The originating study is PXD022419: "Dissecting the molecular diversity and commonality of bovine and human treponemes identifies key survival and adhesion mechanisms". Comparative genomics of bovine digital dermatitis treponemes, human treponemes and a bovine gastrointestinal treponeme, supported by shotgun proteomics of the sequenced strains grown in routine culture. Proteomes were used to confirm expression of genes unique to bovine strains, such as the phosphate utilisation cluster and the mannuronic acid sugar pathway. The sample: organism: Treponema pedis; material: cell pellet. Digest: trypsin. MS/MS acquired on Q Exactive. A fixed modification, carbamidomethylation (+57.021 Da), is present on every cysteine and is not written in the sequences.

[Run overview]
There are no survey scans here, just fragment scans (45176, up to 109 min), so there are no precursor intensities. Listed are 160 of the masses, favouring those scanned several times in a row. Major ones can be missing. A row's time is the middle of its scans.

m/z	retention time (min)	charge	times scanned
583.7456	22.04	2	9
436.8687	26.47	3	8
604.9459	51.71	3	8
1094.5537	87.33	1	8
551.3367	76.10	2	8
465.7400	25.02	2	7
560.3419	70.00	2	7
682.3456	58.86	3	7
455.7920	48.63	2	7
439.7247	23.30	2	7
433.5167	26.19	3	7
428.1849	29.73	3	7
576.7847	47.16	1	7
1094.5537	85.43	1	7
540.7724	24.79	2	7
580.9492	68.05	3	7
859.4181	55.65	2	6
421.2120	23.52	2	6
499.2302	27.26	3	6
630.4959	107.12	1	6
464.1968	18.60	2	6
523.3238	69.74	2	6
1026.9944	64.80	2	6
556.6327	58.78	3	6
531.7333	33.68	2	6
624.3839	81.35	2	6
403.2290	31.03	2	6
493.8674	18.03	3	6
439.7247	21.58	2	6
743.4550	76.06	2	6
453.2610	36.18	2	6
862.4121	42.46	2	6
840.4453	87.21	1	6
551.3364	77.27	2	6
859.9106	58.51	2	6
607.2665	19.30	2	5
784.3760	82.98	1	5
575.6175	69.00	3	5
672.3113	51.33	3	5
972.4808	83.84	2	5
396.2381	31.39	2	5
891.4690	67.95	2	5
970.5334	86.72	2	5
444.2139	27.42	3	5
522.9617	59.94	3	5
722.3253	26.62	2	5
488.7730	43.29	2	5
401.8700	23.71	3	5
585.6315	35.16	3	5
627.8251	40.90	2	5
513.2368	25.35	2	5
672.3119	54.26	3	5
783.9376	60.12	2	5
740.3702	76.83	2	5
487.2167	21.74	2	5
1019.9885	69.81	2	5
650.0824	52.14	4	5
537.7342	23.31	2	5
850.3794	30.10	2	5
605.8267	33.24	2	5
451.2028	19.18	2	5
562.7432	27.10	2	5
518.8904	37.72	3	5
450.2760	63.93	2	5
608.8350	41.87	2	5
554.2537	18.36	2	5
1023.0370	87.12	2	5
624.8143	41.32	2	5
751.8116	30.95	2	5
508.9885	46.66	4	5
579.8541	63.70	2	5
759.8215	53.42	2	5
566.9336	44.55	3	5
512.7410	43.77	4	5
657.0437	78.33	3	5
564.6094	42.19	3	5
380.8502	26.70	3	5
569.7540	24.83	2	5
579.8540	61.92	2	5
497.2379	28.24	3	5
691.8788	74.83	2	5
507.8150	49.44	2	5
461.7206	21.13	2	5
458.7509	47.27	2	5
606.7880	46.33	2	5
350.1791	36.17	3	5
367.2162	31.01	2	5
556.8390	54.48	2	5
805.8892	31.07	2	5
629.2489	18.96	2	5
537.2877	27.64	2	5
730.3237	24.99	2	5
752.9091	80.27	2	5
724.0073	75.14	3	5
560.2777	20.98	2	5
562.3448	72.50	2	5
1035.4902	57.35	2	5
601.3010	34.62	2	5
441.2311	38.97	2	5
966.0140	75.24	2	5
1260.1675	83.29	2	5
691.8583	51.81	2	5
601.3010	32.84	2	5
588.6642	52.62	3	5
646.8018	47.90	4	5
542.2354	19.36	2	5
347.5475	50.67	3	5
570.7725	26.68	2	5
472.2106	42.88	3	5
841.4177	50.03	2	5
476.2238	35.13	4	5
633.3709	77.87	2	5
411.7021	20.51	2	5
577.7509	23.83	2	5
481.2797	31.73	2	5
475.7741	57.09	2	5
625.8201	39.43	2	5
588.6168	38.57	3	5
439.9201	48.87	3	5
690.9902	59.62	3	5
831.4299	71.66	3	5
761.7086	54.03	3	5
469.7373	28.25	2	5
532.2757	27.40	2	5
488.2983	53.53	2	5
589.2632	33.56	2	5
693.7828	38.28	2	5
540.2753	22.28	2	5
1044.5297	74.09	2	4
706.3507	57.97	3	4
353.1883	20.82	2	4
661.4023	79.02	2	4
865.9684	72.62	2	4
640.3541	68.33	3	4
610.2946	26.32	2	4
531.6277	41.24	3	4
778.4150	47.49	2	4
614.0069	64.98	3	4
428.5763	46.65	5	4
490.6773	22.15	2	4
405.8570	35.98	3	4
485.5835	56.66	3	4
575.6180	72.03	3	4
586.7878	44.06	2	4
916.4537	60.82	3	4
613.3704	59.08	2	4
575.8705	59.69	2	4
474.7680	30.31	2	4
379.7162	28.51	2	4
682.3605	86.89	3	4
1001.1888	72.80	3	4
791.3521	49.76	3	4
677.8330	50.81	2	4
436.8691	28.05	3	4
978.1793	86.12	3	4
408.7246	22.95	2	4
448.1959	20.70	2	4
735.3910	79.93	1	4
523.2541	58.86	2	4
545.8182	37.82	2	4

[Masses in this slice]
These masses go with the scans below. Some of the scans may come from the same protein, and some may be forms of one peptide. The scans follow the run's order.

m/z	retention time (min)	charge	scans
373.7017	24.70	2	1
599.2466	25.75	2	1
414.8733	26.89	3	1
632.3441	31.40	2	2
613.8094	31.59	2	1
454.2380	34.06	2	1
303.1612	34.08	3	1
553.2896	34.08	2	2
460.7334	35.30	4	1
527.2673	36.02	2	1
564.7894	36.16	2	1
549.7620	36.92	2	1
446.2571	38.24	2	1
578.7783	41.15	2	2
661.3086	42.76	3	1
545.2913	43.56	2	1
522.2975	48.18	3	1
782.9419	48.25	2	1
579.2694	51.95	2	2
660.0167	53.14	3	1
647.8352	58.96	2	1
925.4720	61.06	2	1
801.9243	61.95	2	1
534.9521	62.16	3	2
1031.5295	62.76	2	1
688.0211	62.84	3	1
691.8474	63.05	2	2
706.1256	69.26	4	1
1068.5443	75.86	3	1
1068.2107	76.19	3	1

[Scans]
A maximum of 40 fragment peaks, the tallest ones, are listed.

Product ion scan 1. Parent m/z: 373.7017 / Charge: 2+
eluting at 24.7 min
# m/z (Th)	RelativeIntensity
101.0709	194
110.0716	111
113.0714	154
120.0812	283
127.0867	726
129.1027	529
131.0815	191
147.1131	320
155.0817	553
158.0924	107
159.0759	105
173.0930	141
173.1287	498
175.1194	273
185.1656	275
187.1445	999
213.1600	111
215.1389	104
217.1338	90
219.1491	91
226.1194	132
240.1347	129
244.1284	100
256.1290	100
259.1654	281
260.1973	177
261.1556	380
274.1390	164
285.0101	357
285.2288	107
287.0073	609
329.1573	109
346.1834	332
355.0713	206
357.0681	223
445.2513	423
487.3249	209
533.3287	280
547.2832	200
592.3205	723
Peak annotations: 175.1194 is y1, 346.1834 is y3, 445.2513 is y4, 592.3205 is y5, 155.0817 is b2, 158.0924 is y1-NH3, 329.1573 is y3-NH3, 127.0867 is a2, 120.0812 is imm. F
Top hit: GPFVGNR
Match confidence: near certain
Source protein: Probable endolytic peptidoglycan transglycosylase RlpA (rlpA, S5ZQS7, Treponema pedis)

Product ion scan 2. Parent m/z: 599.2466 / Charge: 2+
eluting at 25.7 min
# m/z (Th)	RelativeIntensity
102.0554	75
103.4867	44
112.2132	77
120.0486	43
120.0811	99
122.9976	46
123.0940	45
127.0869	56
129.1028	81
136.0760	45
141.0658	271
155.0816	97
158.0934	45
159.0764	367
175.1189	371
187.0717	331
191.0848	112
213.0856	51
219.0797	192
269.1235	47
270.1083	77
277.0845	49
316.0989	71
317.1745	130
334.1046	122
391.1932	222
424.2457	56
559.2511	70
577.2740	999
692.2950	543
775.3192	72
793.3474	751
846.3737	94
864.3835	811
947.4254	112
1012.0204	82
Peak annotations: 175.1189 is y1, 391.1932 is y3, 577.2740 is y4, 692.2950 is y5, 793.3474 is y6, 864.3835 is y7, 187.0717 is b2, 334.1046 is b3, 158.0934 is y1-NH3, 846.3737 is y7-H2O, 947.4254 is y8-CH4SO, 270.1083 is b3-CH4SO, 316.0989 is b3-H2O, 159.0764 is a2, 191.0848 is int M[+15.9949]A-CO, 219.0797 is int M[+15.9949]A, 277.0845 is int EM[+15.9949], 102.0554 is imm. E
Top hit: GEM[+15.9949]ATDWSER
Match confidence: near certain
Source protein: DUF4198 domain-containing protein (TPE_0382, S5ZY15, Treponema pedis)

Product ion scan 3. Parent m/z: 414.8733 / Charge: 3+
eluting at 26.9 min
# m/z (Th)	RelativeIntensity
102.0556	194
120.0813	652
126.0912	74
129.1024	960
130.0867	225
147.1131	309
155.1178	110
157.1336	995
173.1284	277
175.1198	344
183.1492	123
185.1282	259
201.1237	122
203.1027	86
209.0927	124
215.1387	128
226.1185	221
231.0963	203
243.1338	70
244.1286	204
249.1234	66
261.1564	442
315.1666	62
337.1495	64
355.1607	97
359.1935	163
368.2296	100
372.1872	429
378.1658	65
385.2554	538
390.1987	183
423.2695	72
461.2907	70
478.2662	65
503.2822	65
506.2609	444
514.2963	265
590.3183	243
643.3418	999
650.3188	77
Peak annotations: 147.1131 is y1, 261.1564 is y2, 390.1987 is y3, 503.2822 is y4, 590.3183 is y5, 359.1935 is b3, 506.2609 is b4, 129.1024 is y1-H2O, 130.0867 is y1-NH3, 244.1286 is y2-NH3, 372.1872 is y3-H2O, 478.2662 is a4, 378.1658 is int TEF, 102.0556 is imm. E, 120.0813 is imm. F
Top hit: KTEFM[+15.9949]SLENK
Match confidence: near certain
Source protein: DUF4198 domain-containing protein (TPE_0382, S5ZY15, Treponema pedis)

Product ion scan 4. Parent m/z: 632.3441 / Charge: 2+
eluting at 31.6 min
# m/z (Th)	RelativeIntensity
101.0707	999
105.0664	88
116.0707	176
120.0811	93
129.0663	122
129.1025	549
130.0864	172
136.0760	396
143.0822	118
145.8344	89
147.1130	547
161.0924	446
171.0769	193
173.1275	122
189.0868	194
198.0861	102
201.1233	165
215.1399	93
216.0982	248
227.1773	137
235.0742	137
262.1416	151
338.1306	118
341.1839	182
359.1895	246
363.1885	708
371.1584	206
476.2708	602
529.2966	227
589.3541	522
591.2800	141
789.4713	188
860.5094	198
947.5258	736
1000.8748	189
Peak annotations: 147.1130 is y1, 262.1416 is y2, 363.1885 is y3, 476.2708 is y4, 589.3541 is y5, 789.4713 is y7, 860.5094 is y8, 189.0868 is b2, 129.1025 is y1-H2O, 130.0864 is y1-NH3, 529.2966 is y10-H2O(2+), 171.0769 is b2-H2O, 161.0924 is a2, 173.1275 is int TV-CO, 198.0861 is int SQ-H2O, 201.1233 is int TV, 215.1399 is int LT, 216.0982 is int SQ, 227.1773 is int IL, 359.1895 is int SATV, 101.0707 is imm. Q
Top hit: TSQSATVILTDK
Match confidence: near certain
Source protein: DUF4198 domain-containing protein (TPE_0382, S5ZY15, Treponema pedis)

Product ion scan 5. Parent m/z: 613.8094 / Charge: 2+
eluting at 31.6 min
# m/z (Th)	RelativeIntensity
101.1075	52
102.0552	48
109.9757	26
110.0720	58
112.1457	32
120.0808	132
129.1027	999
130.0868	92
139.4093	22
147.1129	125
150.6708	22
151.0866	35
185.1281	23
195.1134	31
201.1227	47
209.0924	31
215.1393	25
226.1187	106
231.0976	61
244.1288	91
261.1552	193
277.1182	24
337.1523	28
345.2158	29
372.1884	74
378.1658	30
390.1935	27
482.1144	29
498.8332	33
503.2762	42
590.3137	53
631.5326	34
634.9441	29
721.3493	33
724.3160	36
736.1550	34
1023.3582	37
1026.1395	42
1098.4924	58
Relative to scan 3, this peptide measures about 15.99 Da lighter. Shared peaks include that scan's y1, y2, y3, y4 and y5.
Peak annotations: 147.1129 is y1, 261.1552 is y2, 390.1935 is y3, 503.2762 is y4, 590.3137 is y5, 721.3493 is y6, 1098.4924 is y9, 724.3160 is b6, 129.1027 is y1-H2O, 130.0868 is y1-NH3, 244.1288 is y2-NH3, 372.1884 is y3-H2O, 101.1075 is a1, 378.1658 is int TEF, 102.0552 is imm. E, 120.0808 is imm. F
Top hit: KTEFMSLENK
Match confidence: near certain
Source protein: DUF4198 domain-containing protein (TPE_0382, S5ZY15, Treponema pedis)

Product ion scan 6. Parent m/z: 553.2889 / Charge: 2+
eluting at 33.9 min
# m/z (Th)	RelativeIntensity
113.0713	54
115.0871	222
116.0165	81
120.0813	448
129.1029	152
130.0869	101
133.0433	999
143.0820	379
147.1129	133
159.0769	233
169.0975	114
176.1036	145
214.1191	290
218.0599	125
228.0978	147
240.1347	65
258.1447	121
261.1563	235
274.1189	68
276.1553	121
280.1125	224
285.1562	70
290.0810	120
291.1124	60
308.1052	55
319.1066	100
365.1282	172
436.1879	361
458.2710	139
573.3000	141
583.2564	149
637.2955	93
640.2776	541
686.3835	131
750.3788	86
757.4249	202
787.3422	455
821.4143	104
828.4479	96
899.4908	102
Peak annotations: 637.2955 is y5, 750.3788 is y6, 821.4143 is y7, 143.0820 is b2, 214.1191 is b3, 285.1562 is b4, 458.2710 is y4-CH4SO, 573.3000 is y5-CH4SO, 686.3835 is y6-CH4SO, 757.4249 is y7-CH4SO, 899.4908 is y9-CH4SO, 115.0871 is a2
Top hit: AAAAALDM[+15.9949]LSR
Match confidence: near certain
Source protein: Probable endolytic peptidoglycan transglycosylase RlpA (rlpA, S5ZQS7, Treponema pedis)
Probable co-eluting peptide: TGCFGFCEK (2+, m/z 553.23): 147.1129 is y1, 159.0769 is b2, 276.1553 is y2, 319.1066 is b3, 436.1879 is y3, 583.2564 is y4, 640.2776 is y5, 787.3422 is y6

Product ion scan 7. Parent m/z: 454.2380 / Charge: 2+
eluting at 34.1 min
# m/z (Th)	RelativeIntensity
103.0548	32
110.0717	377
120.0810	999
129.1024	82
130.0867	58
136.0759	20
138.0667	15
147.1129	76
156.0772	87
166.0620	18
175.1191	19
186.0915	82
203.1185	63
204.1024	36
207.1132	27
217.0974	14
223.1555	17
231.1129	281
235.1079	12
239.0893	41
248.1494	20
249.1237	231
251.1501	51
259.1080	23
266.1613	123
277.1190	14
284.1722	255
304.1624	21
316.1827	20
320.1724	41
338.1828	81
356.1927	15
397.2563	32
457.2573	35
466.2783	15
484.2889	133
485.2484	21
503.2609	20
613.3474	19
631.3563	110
Peak annotations: 147.1129 is y1, 284.1722 is y2, 397.2563 is y3, 484.2889 is y4, 631.3563 is y5, 316.1827 is y5(2+), 277.1190 is b2, 129.1024 is y1-H2O, 130.0867 is y1-NH3, 266.1613 is y2-H2O, 466.2783 is y4-H2O, 613.3474 is y5-H2O, 259.1080 is b2-H2O, 249.1237 is a2, 207.1132 is int FS-CO, 217.0974 is int FS-H2O, 223.1555 is int IH-CO, 235.1079 is int FS, 251.1501 is int IH, 320.1724 is int SIH-H2O, 338.1828 is int SIH, 485.2484 is int FSIH, 110.0717 is imm. H, 120.0810 is imm. F
Top hit: EFFSIHK
Match confidence: near certain
Source protein: DUF4198 domain-containing protein (TPE_0382, S5ZY15, Treponema pedis)

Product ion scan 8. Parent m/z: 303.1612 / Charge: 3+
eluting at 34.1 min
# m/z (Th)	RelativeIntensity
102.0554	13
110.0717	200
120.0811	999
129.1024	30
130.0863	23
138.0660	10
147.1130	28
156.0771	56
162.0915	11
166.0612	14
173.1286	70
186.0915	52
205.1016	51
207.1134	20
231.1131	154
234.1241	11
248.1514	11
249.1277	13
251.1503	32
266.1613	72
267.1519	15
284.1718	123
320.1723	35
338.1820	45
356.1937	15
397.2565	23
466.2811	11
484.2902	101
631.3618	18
Same neutral mass as scan 7, in a different charge state and at about the same time. Shared peaks include that scan's y1, y2, y3, y4 and y5.
Peak annotations: 147.1130 is y1, 284.1718 is y2, 397.2565 is y3, 484.2902 is y4, 631.3618 is y5, 129.1024 is y1-H2O, 130.0863 is y1-NH3, 266.1613 is y2-H2O, 466.2811 is y4-H2O, 102.0554 is a1, 249.1277 is a2, 251.1503 is int IH, 320.1723 is int SIH-H2O, 338.1820 is int SIH, 110.0717 is imm. H, 120.0811 is imm. F
Top hit: EFFSIHK
Match confidence: near certain
Source protein: DUF4198 domain-containing protein (TPE_0382, S5ZY15, Treponema pedis)

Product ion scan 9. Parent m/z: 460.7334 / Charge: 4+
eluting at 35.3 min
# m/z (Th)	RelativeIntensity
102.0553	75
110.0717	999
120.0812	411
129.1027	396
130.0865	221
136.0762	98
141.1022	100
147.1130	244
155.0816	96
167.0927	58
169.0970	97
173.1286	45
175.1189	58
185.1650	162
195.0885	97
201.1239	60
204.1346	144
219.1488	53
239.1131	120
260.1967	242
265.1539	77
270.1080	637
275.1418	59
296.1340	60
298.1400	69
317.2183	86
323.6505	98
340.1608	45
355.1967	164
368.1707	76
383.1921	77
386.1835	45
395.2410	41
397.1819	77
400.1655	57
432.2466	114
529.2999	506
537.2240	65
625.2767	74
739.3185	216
Peak annotations: 147.1130 is y1, 204.1346 is y2, 317.2183 is y3, 432.2466 is y4, 129.1027 is y1-H2O, 130.0865 is y1-NH3, 185.1650 is a2, 296.1340 is int GHT, 298.1400 is int PAE, 368.1707 is int FTH-H2O, 386.1835 is int FTH, 102.0553 is imm. E, 110.0717 is imm. H, 120.0812 is imm. F
Top hit: IVFTHPAEAGHTM[+15.9949]DIGK
Match confidence: very likely
Source protein: DUF4198 domain-containing protein (TPE_0382, S5ZY15, Treponema pedis)

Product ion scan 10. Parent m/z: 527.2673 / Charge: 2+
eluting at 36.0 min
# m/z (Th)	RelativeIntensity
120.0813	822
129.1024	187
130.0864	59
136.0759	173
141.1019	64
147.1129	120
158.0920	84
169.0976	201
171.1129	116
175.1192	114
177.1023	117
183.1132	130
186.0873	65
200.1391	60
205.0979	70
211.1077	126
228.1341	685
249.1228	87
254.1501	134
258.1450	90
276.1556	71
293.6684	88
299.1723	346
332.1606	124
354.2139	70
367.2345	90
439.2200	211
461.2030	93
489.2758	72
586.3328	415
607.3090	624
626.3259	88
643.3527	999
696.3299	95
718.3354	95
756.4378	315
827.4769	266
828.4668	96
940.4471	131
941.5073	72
Peak annotations: 147.1129 is y1, 276.1556 is y2, 439.2200 is y3, 607.3090 is y5, 940.4471 is y8, 171.1129 is b2, 129.1024 is y1-H2O, 130.0864 is y1-NH3, 258.1450 is y2-H2O, 718.3354 is y6-H2O, 332.1606 is int PAY, 461.2030 is int EPAY, 120.0813 is imm. F, 136.0759 is imm. Y
Top hit: IGFEPAYEK
Match confidence: very likely
Source protein: Probable endolytic peptidoglycan transglycosylase RlpA (rlpA, S5ZQS7, Treponema pedis)
Probable co-eluting peptide: LNALGPGGLSR (2+, m/z 527.80): 175.1192 is y1, 228.1341 is b2, 299.1723 is b3, 489.2758 is y5, 586.3328 is y6, 643.3527 is y7, 756.4378 is y8, 827.4769 is y9

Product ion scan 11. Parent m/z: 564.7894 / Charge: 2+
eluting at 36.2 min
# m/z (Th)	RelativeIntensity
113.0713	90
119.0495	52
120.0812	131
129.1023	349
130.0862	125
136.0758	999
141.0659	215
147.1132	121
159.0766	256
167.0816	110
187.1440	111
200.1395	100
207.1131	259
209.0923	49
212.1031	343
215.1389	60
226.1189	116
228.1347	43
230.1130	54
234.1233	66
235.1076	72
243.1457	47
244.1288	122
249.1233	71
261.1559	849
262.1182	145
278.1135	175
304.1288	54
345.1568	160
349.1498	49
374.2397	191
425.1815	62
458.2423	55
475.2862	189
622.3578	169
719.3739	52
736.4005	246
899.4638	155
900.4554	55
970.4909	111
Peak annotations: 147.1132 is y1, 261.1559 is y2, 374.2397 is y3, 475.2862 is y4, 622.3578 is y5, 736.4005 is y6, 899.4638 is y7, 970.4909 is y8, 159.0766 is b2, 230.1130 is b3, 129.1023 is y1-H2O, 130.0862 is y1-NH3, 243.1457 is y2-H2O, 244.1288 is y2-NH3, 719.3739 is y6-NH3, 141.0659 is b2-H2O, 212.1031 is b3-H2O, 187.1440 is int TL-CO, 200.1395 is int LN-CO, 207.1131 is int AY-CO, 215.1389 is int TL, 228.1347 is int LN, 234.1233 is int NF-CO, 235.1076 is int AY, 249.1233 is int FT, 262.1182 is int NF, 278.1135 is int YN, 349.1498 is int AYN, 425.1815 is int YNF, 120.0812 is imm. F, 136.0758 is imm. Y
Top hit: ASAYNFTLNK
Match confidence: near certain
Source protein: DUF4198 domain-containing protein (TPE_0382, S5ZY15, Treponema pedis)

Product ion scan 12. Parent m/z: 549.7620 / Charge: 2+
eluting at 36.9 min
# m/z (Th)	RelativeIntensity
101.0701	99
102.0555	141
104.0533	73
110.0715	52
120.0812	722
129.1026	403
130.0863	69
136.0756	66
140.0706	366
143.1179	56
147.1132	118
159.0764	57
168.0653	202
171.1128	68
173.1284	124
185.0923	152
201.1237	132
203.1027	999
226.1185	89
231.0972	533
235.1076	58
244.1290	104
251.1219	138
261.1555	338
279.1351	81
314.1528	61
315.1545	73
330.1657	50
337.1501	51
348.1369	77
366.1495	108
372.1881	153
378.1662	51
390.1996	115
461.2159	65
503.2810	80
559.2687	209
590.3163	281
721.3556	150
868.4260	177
Against scan 5, the neutral mass is about 128.09 Da lighter. The peaks in common include that scan's y1, y2, y3, y4, y5 and y6.
Peak annotations: 147.1132 is y1, 261.1555 is y2, 390.1996 is y3, 503.2810 is y4, 590.3163 is y5, 721.3556 is y6, 868.4260 is y7, 231.0972 is b2, 378.1662 is b3, 129.1026 is y1-H2O, 130.0863 is y1-NH3, 244.1290 is y2-NH3, 372.1881 is y3-H2O, 203.1027 is a2, 173.1284 is int SL-CO, 201.1237 is int SL, 330.1657 is int SLE, 348.1369 is int FMS-H2O, 366.1495 is int FMS, 102.0555 is imm. E, 104.0533 is imm. M, 120.0812 is imm. F
Top hit: TEFMSLENK
Match confidence: near certain
Source protein: DUF4198 domain-containing protein (TPE_0382, S5ZY15, Treponema pedis)

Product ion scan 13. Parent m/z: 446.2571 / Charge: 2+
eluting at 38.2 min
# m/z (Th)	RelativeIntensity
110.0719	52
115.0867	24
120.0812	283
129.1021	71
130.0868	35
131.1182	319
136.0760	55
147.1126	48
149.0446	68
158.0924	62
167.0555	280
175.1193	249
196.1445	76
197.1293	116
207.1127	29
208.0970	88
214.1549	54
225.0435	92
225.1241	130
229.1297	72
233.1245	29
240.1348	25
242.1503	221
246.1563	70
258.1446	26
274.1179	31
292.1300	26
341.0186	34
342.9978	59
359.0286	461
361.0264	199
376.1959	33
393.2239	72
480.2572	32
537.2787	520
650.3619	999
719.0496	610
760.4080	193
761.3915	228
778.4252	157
Peak annotations: 175.1193 is y1, 246.1563 is y2, 393.2239 is y3, 480.2572 is y4, 537.2787 is y5, 650.3619 is y6, 778.4252 is y7, 242.1503 is b2, 158.0924 is y1-NH3, 229.1297 is y2-NH3, 376.1959 is y3-NH3, 760.4080 is y7-H2O, 761.3915 is y7-NH3, 225.1241 is b2-NH3, 214.1549 is a2, 240.1348 is int LGS-H2O, 258.1446 is int LGS, 274.1179 is int GSF-H2O, 292.1300 is int GSF, 120.0812 is imm. F
Top hit: IQLGSFAR
Match confidence: near certain
Source protein: Probable endolytic peptidoglycan transglycosylase RlpA (rlpA, S5ZQS7, Treponema pedis)

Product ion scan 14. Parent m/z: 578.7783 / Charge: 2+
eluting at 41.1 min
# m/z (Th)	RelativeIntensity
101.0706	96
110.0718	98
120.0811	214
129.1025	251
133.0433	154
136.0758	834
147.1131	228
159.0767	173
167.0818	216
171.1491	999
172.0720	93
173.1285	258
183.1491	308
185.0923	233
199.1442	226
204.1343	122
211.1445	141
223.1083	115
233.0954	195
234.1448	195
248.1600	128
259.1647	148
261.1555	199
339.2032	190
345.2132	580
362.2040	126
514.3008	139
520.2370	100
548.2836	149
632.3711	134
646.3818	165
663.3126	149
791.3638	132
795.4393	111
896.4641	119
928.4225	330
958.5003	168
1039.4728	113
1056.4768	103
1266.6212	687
Peak annotations: 147.1131 is y1, 248.1600 is y2, 345.2132 is y3, 172.0720 is b2, 129.1025 is y1-H2O, 120.0811 is imm. F, 133.0433 is imm. C(cam)
Top hit: NGCFSFVPTK
Match confidence: very likely
Source protein: DUF4198 domain-containing protein (TPE_0382, S5ZY15, Treponema pedis)

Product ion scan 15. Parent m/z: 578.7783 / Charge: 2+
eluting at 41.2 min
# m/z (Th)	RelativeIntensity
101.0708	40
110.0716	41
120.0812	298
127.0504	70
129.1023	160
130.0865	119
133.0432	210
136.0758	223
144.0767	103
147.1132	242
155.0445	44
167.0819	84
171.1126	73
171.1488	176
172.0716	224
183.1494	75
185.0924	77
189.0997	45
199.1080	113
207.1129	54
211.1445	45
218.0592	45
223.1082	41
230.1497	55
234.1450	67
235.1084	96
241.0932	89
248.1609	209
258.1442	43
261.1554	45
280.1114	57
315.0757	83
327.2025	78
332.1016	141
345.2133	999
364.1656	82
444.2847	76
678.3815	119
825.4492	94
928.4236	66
The same precursor as scan 14 and at about the same time. Recurring here: that scan's b2, y1, y2 and y3.
Peak annotations: 147.1132 is y1, 248.1609 is y2, 345.2133 is y3, 444.2847 is y4, 678.3815 is y6, 825.4492 is y7, 172.0716 is b2, 332.1016 is b3, 129.1023 is y1-H2O, 130.0865 is y1-NH3, 230.1497 is y2-H2O, 327.2025 is y3-H2O, 155.0445 is b2-NH3, 315.0757 is b3-NH3, 144.0767 is a2, 171.1126 is int PT-CO, 199.1080 is int PT, 207.1129 is int FS-CO, 218.0592 is int GC, 235.1084 is int FS, 120.0812 is imm. F, 133.0432 is imm. C(cam)
Top hit: NGCFSFVPTK
Match confidence: near certain
Source protein: DUF4198 domain-containing protein (TPE_0382, S5ZY15, Treponema pedis)

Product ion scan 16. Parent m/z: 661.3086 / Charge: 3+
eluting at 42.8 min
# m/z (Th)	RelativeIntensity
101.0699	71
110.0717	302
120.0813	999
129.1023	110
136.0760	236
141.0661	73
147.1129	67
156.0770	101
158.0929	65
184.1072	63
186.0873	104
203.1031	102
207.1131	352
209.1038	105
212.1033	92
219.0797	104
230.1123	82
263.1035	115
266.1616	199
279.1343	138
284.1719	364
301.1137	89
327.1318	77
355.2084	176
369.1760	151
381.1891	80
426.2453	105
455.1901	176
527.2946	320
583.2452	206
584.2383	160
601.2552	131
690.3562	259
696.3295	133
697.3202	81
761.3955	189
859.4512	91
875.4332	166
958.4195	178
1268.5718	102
Peak annotations: 147.1129 is y1, 284.1719 is y2, 355.2084 is y3, 426.2453 is y4, 527.2946 is y5, 690.3562 is y6, 761.3955 is y7, 875.4332 is y8, 1268.5718 is y11, 230.1123 is b2, 601.2552 is b6, 129.1023 is y1-H2O, 266.1616 is y2-H2O, 212.1033 is b2-H2O, 455.1901 is b5-NH3, 583.2452 is b6-H2O, 584.2383 is b6-NH3, 696.3295 is b7-H2O, 697.3202 is b7-NH3, 958.4195 is b9-H2O, 101.0699 is a1, 158.0929 is int AN-CO, 186.0873 is int AN, 209.1038 is int AH, 263.1035 is int FD, 301.1137 is int NGE, 381.1891 is int TAAH, 110.0717 is imm. H, 120.0813 is imm. F, 136.0760 is imm. Y
Top hit: QTANGEIFDMNAYTAAHK
Match confidence: near certain
Source protein: Probable endolytic peptidoglycan transglycosylase RlpA (rlpA, S5ZQS7, Treponema pedis)

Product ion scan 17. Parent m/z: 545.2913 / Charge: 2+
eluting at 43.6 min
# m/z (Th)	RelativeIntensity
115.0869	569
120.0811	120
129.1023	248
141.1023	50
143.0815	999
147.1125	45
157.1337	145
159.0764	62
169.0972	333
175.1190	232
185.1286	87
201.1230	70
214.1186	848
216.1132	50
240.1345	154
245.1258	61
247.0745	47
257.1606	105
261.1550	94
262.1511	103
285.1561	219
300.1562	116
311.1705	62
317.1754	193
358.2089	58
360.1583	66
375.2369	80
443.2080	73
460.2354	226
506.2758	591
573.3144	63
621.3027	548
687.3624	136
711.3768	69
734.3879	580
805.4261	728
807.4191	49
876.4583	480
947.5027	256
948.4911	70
Relative to scan 6, this peptide measures about 16.00 Da lighter. The peaks in common include scan 6's b2, b3 and b4. Moved by the same mass: scan 6's y5 to 621.3027, y6 to 734.3879, y7 to 805.4261.
Peak annotations: 175.1190 is y1, 262.1511 is y2, 375.2369 is y3, 506.2758 is y4, 621.3027 is y5, 734.3879 is y6, 805.4261 is y7, 876.4583 is y8, 947.5027 is y9, 143.0815 is b2, 214.1186 is b3, 285.1561 is b4, 245.1258 is y2-NH3, 358.2089 is y3-NH3, 115.0869 is a2, 257.1606 is a4, 157.1337 is int AL-CO, 185.1286 is int AL, 201.1230 is int LS, 247.0745 is int DM, 300.1562 is int ALD, 360.1583 is int LDM
Top hit: AAAAALDMLSR
Match confidence: near certain
Source protein: Probable endolytic peptidoglycan transglycosylase RlpA (rlpA, S5ZQS7, Treponema pedis)

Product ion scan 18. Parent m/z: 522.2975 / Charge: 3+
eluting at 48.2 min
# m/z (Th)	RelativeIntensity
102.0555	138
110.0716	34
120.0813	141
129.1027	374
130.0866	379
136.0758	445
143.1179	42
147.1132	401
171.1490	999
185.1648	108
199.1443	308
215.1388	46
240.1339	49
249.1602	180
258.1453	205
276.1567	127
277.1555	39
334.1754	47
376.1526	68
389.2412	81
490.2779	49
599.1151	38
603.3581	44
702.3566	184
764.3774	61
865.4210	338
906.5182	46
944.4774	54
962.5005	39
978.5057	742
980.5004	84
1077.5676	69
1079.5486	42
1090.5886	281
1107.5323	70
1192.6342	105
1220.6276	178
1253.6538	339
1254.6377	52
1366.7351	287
Peak annotations: 147.1132 is y1, 276.1567 is y2, 389.2412 is y3, 764.3774 is y6, 1090.5886 is y9, 1253.6538 is y10, 1366.7351 is y11, 199.1443 is b2, 129.1027 is y1-H2O, 130.0866 is y1-NH3, 258.1453 is y2-H2O, 171.1490 is a2, 249.1602 is int LY-CO, 277.1555 is int LY, 334.1754 is int LYG, 376.1526 is int PYD, 490.2779 is int YGIR, 102.0555 is imm. E, 136.0758 is imm. Y
Top hit: VVLYGIRPYDLEK
Match confidence: near certain
Source protein: Probable endolytic peptidoglycan transglycosylase RlpA (rlpA, S5ZQS7, Treponema pedis)

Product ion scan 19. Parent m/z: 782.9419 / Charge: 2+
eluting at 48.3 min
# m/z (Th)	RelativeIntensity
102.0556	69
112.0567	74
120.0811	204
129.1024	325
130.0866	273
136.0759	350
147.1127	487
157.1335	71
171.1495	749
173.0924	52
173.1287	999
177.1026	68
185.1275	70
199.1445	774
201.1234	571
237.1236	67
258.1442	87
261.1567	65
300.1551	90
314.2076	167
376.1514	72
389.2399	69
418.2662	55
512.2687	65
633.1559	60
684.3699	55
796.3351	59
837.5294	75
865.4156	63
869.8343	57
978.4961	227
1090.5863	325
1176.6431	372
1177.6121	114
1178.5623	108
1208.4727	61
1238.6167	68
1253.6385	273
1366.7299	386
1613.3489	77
Same neutral mass as scan 18, in a different charge state and at about the same time. Recurring here: scan 18's b2, y1, y3, y9, y10 and y11.
Peak annotations: 147.1127 is y1, 389.2399 is y3, 1090.5863 is y9, 1253.6385 is y10, 1366.7299 is y11, 199.1445 is b2, 1176.6431 is b10, 129.1024 is y1-H2O, 130.0866 is y1-NH3, 258.1442 is y2-H2O, 171.1495 is a2, 376.1514 is int PYD, 102.0556 is imm. E, 136.0759 is imm. Y
Top hit: VVLYGIRPYDLEK
Match confidence: very likely
Source protein: Probable endolytic peptidoglycan transglycosylase RlpA (rlpA, S5ZQS7, Treponema pedis)

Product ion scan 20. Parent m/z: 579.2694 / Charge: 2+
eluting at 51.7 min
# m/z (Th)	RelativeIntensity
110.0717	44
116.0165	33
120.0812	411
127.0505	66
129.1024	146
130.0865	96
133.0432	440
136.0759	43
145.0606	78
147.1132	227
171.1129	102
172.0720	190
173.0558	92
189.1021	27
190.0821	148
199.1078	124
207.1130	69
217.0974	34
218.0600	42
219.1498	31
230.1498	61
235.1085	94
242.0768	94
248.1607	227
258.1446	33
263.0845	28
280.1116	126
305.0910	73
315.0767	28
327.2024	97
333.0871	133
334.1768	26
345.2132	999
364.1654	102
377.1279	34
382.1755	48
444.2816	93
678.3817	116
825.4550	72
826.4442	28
Relative to scan 14, the neutral mass is about 0.98 Da heavier. Recurring here: scan 14's y1, y2 and y3. Moved by the same mass: scan 14's b2 to 173.0558.
Peak annotations: 147.1132 is y1, 248.1607 is y2, 345.2132 is y3, 444.2816 is y4, 678.3817 is y6, 825.4550 is y7, 173.0558 is b2, 333.0871 is b3, 129.1024 is y1-H2O, 130.0865 is y1-NH3, 230.1498 is y2-H2O, 327.2024 is y3-H2O, 315.0767 is b3-H2O, 145.0606 is a2, 305.0910 is a3, 171.1129 is int PT-CO, 199.1078 is int PT, 207.1130 is int FS-CO, 217.0974 is int FS-H2O, 218.0600 is int GC, 235.1085 is int FS, 334.1768 is int SFV, 364.1654 is int FSF-H2O, 382.1755 is int FSF, 120.0812 is imm. F, 133.0432 is imm. C(cam)
Top hit: N[+0.9840]GCFSFVPTK
Match confidence: near certain
Source protein: DUF4198 domain-containing protein (TPE_0382, S5ZY15, Treponema pedis)

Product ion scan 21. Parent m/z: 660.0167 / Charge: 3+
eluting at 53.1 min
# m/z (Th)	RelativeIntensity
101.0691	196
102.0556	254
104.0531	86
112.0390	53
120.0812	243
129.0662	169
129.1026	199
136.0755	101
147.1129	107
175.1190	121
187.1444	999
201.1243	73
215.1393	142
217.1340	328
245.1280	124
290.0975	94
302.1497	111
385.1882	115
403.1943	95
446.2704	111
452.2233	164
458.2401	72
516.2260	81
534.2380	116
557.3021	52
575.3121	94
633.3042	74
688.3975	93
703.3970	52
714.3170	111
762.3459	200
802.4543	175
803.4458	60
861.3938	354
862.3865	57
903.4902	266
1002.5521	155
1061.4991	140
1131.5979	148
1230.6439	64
Peak annotations: 147.1129 is y1, 446.2704 is y4, 575.3121 is y5, 688.3975 is y6, 802.4543 is y7, 903.4902 is y8, 1002.5521 is y9, 1131.5979 is y10, 215.1393 is b2, 129.1026 is y1-H2O, 557.3021 is y5-H2O, 187.1444 is a2, 201.1243 is int VT, 217.1340 is int PF-CO, 245.1280 is int PF, 302.1497 is int PFG, 403.1943 is int PFGT, 534.2380 is int PFGTM, 633.3042 is int PFGTMV, 102.0556 is imm. E, 104.0531 is imm. M, 120.0812 is imm. F
Top hit: TLPFGTMVEVTNLENGKK
Match confidence: near certain
Source protein: Probable endolytic peptidoglycan transglycosylase RlpA (rlpA, S5ZQS7, Treponema pedis)

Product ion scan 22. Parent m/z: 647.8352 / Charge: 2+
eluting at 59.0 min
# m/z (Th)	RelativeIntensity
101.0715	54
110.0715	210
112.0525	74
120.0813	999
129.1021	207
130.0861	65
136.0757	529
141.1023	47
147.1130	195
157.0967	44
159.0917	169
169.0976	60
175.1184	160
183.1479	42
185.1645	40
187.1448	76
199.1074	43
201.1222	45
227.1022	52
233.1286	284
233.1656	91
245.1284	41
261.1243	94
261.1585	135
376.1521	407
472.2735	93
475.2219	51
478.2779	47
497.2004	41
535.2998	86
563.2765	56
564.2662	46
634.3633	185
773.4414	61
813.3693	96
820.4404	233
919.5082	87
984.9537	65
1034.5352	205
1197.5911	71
Peak annotations: 175.1184 is y1, 478.2779 is y4, 535.2998 is y5, 634.3633 is y6, 820.4404 is y7, 919.5082 is y8, 1034.5352 is y9, 1197.5911 is y10, 261.1243 is b2, 376.1521 is b3, 475.2219 is b4, 233.1286 is a2, 129.1021 is int VG-CO, 157.0967 is int VG, 120.0813 is imm. F, 136.0757 is imm. Y, 159.0917 is imm. W
Top hit: PYDVWVGGVFR
Match confidence: near certain
Source protein: DUF4198 domain-containing protein (TPE_0382, S5ZY15, Treponema pedis)

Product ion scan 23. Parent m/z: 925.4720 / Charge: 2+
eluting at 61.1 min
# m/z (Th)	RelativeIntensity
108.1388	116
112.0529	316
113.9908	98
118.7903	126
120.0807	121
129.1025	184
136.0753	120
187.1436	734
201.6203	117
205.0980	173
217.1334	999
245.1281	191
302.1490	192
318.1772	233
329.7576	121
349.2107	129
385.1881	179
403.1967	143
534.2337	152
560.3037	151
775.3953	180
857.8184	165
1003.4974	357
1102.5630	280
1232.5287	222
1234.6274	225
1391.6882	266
Against scan 21, the neutral mass is about 128.10 Da lighter. Moved by the same mass: scan 21's y4 to 318.1772 (y3 here), y6 to 560.3037 (y5 here), y8 to 775.3953 (y7 here), y10 to 1003.4974 (y9 here).
Peak annotations: 318.1772 is y3, 560.3037 is y5, 775.3953 is y7, 1003.4974 is y9, 1102.5630 is y10, 1391.6882 is y13, 129.1025 is y1-H2O, 187.1436 is a2, 302.1490 is int PFG, 403.1967 is int PFGT, 120.0807 is imm. F
Top hit: TLPFGTMVEVTNLENGK
Match confidence: very likely
Source protein: Probable endolytic peptidoglycan transglycosylase RlpA (rlpA, S5ZQS7, Treponema pedis)

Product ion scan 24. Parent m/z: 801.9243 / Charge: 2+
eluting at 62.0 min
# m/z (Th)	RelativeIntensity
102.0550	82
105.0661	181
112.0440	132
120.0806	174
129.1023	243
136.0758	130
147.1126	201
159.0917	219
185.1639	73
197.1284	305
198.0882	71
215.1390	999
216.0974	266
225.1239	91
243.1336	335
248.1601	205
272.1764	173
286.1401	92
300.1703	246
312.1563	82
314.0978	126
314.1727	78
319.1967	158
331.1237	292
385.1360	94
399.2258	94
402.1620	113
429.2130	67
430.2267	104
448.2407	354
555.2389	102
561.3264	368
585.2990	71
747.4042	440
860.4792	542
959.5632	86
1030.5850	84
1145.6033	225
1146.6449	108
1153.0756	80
Peak annotations: 147.1126 is y1, 248.1601 is y2, 319.1967 is y3, 448.2407 is y4, 561.3264 is y5, 747.4042 is y6, 860.4792 is y7, 959.5632 is y8, 1030.5850 is y9, 1145.6033 is y10, 243.1336 is b2, 129.1023 is y1-H2O, 430.2267 is y4-H2O, 225.1239 is b2-H2O, 312.1563 is b3-H2O, 555.2389 is b5-H2O, 102.0550 is a1, 215.1390 is a2, 198.0882 is int SQ-H2O, 216.0974 is int SQ, 272.1764 is int LW-CO, 286.1401 is int DAV, 300.1703 is int LW, 314.1727 is int IEA, 331.1237 is int SQD, 399.2258 is int DAVL, 402.1620 is int SQDA, 429.2130 is int WIE, 159.0917 is imm. W
Top hit: ELSQDAVLWIEATK
Match confidence: near certain
Source protein: DUF4198 domain-containing protein (TPE_0382, S5ZY15, Treponema pedis)

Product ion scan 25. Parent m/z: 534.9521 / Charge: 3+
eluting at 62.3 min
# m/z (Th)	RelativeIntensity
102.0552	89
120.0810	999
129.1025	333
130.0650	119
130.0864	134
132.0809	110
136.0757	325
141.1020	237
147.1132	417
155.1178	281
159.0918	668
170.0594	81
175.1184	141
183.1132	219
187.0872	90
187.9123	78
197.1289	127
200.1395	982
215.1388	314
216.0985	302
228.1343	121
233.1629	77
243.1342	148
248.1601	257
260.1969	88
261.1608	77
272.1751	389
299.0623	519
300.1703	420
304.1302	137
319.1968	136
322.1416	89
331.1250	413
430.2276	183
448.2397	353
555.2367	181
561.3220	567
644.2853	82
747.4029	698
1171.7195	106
Same neutral mass as scan 24, at another charge and at about the same time. Recurring here: that scan's b2, y1, y2, y3, y4, y5 and y6.
Peak annotations: 147.1132 is y1, 248.1601 is y2, 319.1968 is y3, 448.2397 is y4, 561.3220 is y5, 747.4029 is y6, 243.1342 is b2, 644.2853 is b6, 129.1025 is y1-H2O, 130.0864 is y1-NH3, 430.2276 is y4-H2O, 555.2367 is b5-H2O, 102.0552 is a1, 215.1388 is a2, 331.1250 is int SQD, 159.0918 is imm. W
Top hit: ELSQDAVLWIEATK
Match confidence: near certain
Source protein: DUF4198 domain-containing protein (TPE_0382, S5ZY15, Treponema pedis)

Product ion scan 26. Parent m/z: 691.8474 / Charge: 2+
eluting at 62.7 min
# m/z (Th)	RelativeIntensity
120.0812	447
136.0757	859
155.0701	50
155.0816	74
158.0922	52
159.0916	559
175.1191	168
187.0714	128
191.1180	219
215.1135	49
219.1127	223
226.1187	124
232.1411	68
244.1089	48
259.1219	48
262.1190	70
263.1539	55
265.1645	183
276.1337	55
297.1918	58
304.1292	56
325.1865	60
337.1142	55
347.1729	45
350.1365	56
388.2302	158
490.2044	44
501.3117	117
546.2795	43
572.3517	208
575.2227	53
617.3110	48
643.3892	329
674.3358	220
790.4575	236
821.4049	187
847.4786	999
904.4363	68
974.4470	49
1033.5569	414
Peak annotations: 175.1191 is y1, 232.1411 is y2, 388.2302 is y4, 501.3117 is y5, 572.3517 is y6, 643.3892 is y7, 790.4575 is y8, 847.4786 is y9, 1033.5569 is y10, 187.0714 is b2, 350.1365 is b3, 158.0922 is y1-NH3, 215.1135 is y2-NH3, 575.2227 is b5-H2O, 191.1180 is int FA-CO, 219.1127 is int FA, 244.1089 is int WG, 276.1337 is int GFA, 347.1729 is int GFAA, 120.0812 is imm. F, 136.0757 is imm. Y, 159.0916 is imm. W
Top hit: EGYWGFAALGVGR
Match confidence: near certain
Source protein: DUF4198 domain-containing protein (TPE_0382, S5ZY15, Treponema pedis)

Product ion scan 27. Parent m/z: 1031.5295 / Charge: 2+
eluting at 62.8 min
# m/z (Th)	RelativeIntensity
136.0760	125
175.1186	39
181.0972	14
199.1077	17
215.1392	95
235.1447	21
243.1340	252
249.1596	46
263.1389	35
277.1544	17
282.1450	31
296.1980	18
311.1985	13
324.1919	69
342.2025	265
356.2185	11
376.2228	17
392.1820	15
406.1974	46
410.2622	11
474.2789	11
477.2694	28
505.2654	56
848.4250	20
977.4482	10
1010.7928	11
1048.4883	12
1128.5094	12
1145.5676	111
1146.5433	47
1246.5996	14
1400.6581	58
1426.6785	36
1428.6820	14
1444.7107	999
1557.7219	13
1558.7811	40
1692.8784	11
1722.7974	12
Peak annotations: 175.1186 is y1, 474.2789 is y3, 848.4250 is y7, 1048.4883 is y9, 1145.5676 is y10, 1246.5996 is y11, 1444.7107 is y13, 243.1340 is b2, 342.2025 is b3, 505.2654 is b4, 1426.6785 is y13-H2O, 324.1919 is b3-H2O, 215.1392 is a2, 477.2694 is a4, 181.0972 is int PT-H2O, 199.1077 is int PT, 235.1447 is int VY-CO, 249.1596 is int YI-CO, 263.1389 is int VY, 277.1544 is int YI, 376.2228 is int LVY, 136.0760 is imm. Y
Top hit: ELVYIPTTPAETSGELWR
Match confidence: near certain
Source protein: Probable endolytic peptidoglycan transglycosylase RlpA (rlpA, S5ZQS7, Treponema pedis)

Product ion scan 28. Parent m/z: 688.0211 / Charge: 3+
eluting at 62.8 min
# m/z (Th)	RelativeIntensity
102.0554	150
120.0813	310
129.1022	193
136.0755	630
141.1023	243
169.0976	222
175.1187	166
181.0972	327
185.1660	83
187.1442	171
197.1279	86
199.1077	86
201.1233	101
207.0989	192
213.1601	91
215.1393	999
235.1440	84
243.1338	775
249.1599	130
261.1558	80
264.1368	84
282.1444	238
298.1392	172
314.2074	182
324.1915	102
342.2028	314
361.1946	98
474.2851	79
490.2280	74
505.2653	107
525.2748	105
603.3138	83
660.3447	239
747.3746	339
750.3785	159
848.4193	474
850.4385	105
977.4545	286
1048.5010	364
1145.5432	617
Same neutral mass as scan 27, in a different charge state and at about the same time. The peaks in common include scan 27's b2, b3, b4, y1, y3, y7, y9 and y10.
Peak annotations: 175.1187 is y1, 361.1946 is y2, 474.2851 is y3, 603.3138 is y4, 660.3447 is y5, 747.3746 is y6, 848.4193 is y7, 977.4545 is y8, 1048.5010 is y9, 1145.5432 is y10, 243.1338 is b2, 342.2028 is b3, 505.2653 is b4, 324.1915 is b3-H2O, 102.0554 is a1, 215.1393 is a2, 314.2074 is a3, 141.1023 is int PA-CO, 169.0976 is int PA, 181.0972 is int PT-H2O, 185.1660 is int LV-CO, 199.1077 is int PT, 213.1601 is int LV, 298.1392 is int PAE, 136.0755 is imm. Y
Top hit: ELVYIPTTPAETSGELWR
Match confidence: near certain
Source protein: Probable endolytic peptidoglycan transglycosylase RlpA (rlpA, S5ZQS7, Treponema pedis)

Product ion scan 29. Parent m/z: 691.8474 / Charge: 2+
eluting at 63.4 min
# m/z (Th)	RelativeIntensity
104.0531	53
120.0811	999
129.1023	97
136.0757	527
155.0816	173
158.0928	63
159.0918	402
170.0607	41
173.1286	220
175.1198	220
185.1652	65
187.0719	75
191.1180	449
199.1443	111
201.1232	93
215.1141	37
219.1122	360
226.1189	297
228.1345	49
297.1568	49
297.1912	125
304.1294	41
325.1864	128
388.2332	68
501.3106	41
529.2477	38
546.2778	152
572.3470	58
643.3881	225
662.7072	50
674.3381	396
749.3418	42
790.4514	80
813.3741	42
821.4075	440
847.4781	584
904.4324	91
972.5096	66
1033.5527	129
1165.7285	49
The same precursor as scan 26. The peaks in common include scan 26's y1, y4, y5, y6, y7, y8, y9 and y10.
Peak annotations: 175.1198 is y1, 388.2332 is y4, 501.3106 is y5, 572.3470 is y6, 643.3881 is y7, 790.4514 is y8, 847.4781 is y9, 1033.5527 is y10, 187.0719 is b2, 158.0928 is y1-NH3, 215.1141 is y2-NH3, 191.1180 is int FA-CO, 219.1122 is int FA, 120.0811 is imm. F, 136.0757 is imm. Y, 159.0918 is imm. W
Top hit: EGYWGFAALGVGR
Match confidence: near certain
Source protein: DUF4198 domain-containing protein (TPE_0382, S5ZY15, Treponema pedis)

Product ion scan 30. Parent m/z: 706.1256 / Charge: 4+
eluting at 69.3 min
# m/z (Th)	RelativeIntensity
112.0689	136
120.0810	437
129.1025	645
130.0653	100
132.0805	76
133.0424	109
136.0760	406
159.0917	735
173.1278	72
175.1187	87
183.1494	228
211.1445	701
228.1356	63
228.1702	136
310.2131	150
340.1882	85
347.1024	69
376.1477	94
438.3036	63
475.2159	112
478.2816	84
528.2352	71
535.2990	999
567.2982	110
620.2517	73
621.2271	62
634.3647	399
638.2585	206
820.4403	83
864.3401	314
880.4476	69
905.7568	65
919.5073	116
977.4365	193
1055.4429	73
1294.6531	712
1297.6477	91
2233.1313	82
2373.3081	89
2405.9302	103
Against scan 22, the neutral mass is about 1526.82 Da heavier. Shared peaks include that scan's y1, y4, y5, y6, y7 and y8.
Peak annotations: 175.1187 is y1, 478.2816 is y4, 535.2990 is y5, 634.3647 is y6, 820.4403 is y7, 919.5073 is y8, 1294.6531 is y11, 347.1024 is b3, 638.2585 is b5, 864.3401 is b7, 977.4365 is b8, 620.2517 is b5-H2O, 621.2271 is b5-NH3, 133.0424 is a1, 183.1494 is int LP-CO, 211.1445 is int LP, 228.1702 is int VK, 310.2131 is int PLV, 340.1882 is int PEI, 376.1477 is int PYD, 438.3036 is int PLVK, 475.2159 is int PYDV, 120.0810 is imm. F, 136.0760 is imm. Y, 159.0917 is imm. W
Top hit: CADKYPEILPLVKPYDVWVGGVFR
Match confidence: very likely
Source protein: DUF4198 domain-containing protein (TPE_0382, S5ZY15, Treponema pedis)

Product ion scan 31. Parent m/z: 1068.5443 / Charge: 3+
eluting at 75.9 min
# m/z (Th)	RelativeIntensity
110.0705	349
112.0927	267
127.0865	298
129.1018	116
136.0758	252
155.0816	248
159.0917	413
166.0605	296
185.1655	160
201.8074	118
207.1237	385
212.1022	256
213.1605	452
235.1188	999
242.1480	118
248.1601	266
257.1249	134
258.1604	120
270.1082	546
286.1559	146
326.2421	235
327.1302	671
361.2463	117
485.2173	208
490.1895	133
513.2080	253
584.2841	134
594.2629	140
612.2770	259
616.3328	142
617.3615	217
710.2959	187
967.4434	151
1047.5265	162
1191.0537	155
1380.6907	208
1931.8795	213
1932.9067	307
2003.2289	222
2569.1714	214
Peak annotations: 248.1601 is y2, 361.2463 is y3, 617.3615 is y5, 1380.6907 is y12, 1932.9067 is y16, 155.0816 is b2, 212.1022 is b3, 327.1302 is b4, 513.2080 is b5, 612.2770 is b6, 129.1018 is y1-H2O, 594.2629 is b6-H2O, 127.0865 is a2, 485.2173 is a5, 584.2841 is a6, 185.1655 is int VL-CO, 207.1237 is int PH-CO, 213.1605 is int VL, 235.1188 is int PH, 242.1480 is int IQ, 257.1249 is int QQ, 258.1604 is int WV-CO, 270.1082 is int PGD, 286.1559 is int WV, 326.2421 is int LVL, 110.0705 is imm. H, 136.0758 is imm. Y, 159.0917 is imm. W
Top hit: GPGDWVLVLVPHPYYEGAEETYIQQITK picked at isotope +1
Match confidence: very likely
Source protein: DUF4198 domain-containing protein (TPE_0382, S5ZY15, Treponema pedis)

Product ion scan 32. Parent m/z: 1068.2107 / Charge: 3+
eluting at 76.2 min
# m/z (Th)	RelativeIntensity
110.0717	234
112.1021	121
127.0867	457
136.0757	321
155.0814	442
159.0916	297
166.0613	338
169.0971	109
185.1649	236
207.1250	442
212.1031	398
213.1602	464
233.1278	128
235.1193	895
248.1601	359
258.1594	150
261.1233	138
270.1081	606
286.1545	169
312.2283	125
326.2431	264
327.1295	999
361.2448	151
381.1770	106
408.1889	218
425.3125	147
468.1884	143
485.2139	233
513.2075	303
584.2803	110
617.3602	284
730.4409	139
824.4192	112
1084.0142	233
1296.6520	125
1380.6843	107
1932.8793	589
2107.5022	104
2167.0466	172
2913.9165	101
Peak annotations: 248.1601 is y2, 361.2448 is y3, 617.3602 is y5, 730.4409 is y6, 1380.6843 is y12, 2167.0466 is y18, 1084.0142 is y18(2+), 155.0814 is b2, 212.1031 is b3, 327.1295 is b4, 513.2075 is b5, 824.4192 is b8, 127.0867 is a2, 485.2139 is a5, 185.1649 is int VL-CO, 207.1250 is int PH-CO, 213.1602 is int VL, 233.1278 is int PY-CO, 235.1193 is int PH, 258.1594 is int WV-CO, 261.1233 is int PY, 270.1081 is int PGD, 286.1545 is int WV, 312.2283 is int VLV, 326.2431 is int LVL, 425.3125 is int VLVL, 110.0717 is imm. H, 136.0757 is imm. Y, 159.0916 is imm. W
Top hit: GPGDWVLVLVPHPYYEGAEETYIQQITK
Match confidence: very likely
Source protein: DUF4198 domain-containing protein (TPE_0382, S5ZY15, Treponema pedis)

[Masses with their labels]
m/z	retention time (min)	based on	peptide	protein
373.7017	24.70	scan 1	GPFVGNR	rlpA
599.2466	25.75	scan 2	GEM[+15.9949]ATDWSER	DUF4198 domain-containing protein (S5ZY15)
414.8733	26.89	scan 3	KTEFM[+15.9949]SLENK	DUF4198 domain-containing protein (S5ZY15)
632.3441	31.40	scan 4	TSQSATVILTDK	DUF4198 domain-containing protein (S5ZY15)
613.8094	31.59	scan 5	KTEFMSLENK	DUF4198 domain-containing protein (S5ZY15)
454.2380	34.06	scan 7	EFFSIHK	DUF4198 domain-containing protein (S5ZY15)
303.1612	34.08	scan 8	EFFSIHK	DUF4198 domain-containing protein (S5ZY15)
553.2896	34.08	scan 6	AAAAALDM[+15.9949]LSR	rlpA
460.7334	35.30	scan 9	IVFTHPAEAGHTM[+15.9949]DIGK	DUF4198 domain-containing protein (S5ZY15)
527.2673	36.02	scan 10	IGFEPAYEK	rlpA
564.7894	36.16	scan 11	ASAYNFTLNK	DUF4198 domain-containing protein (S5ZY15)
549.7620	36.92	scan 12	TEFMSLENK	DUF4198 domain-containing protein (S5ZY15)
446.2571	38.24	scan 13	IQLGSFAR	rlpA
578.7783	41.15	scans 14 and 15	NGCFSFVPTK	DUF4198 domain-containing protein (S5ZY15)
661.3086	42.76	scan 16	QTANGEIFDMNAYTAAHK	rlpA
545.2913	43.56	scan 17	AAAAALDMLSR	rlpA
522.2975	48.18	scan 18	VVLYGIRPYDLEK	rlpA
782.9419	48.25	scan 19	VVLYGIRPYDLEK	rlpA
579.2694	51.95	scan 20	N[+0.9840]GCFSFVPTK	DUF4198 domain-containing protein (S5ZY15)
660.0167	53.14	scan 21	TLPFGTMVEVTNLENGKK	rlpA
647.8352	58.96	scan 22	PYDVWVGGVFR	DUF4198 domain-containing protein (S5ZY15)
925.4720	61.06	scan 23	TLPFGTMVEVTNLENGK	rlpA
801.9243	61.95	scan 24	ELSQDAVLWIEATK	DUF4198 domain-containing protein (S5ZY15)
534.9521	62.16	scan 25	ELSQDAVLWIEATK	DUF4198 domain-containing protein (S5ZY15)
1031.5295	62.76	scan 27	ELVYIPTTPAETSGELWR	rlpA
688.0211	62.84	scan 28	ELVYIPTTPAETSGELWR	rlpA
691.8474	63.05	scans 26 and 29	EGYWGFAALGVGR	DUF4198 domain-containing protein (S5ZY15)
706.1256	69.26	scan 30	CADKYPEILPLVKPYDVWVGGVFR	DUF4198 domain-containing protein (S5ZY15)
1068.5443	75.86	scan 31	GPGDWVLVLVPHPYYEGAEETYIQQITK picked at isotope +1	DUF4198 domain-containing protein (S5ZY15)
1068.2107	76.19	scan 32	GPGDWVLVLVPHPYYEGAEETYIQQITK	DUF4198 domain-containing protein (S5ZY15)

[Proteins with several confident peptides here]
- Scans 1, 6, 10, 13, 16, 17, 18, 19, 21, 23, 27 and 28: 9 peptides of Probable endolytic peptidoglycan transglycosylase RlpA (rlpA, S5ZQS7, Treponema pedis). These scans cover residues 42-77, 86-92, 99-109, 243-268, 282-290 and 297-309 of its 329 residues.
- Scans 2, 3, 4, 5, 7, 8, 9, 11, 12, 14, 15, 20, 22, 24, 25, 26, 29, 30, 31 and 32: 13 peptides of DUF4198 domain-containing protein (TPE_0382, S5ZY15, Treponema pedis). These scans cover residues 42-58, 69-75, 87-106, 112-139, 145-178, 216-250 and 258-271 of its 273 residues.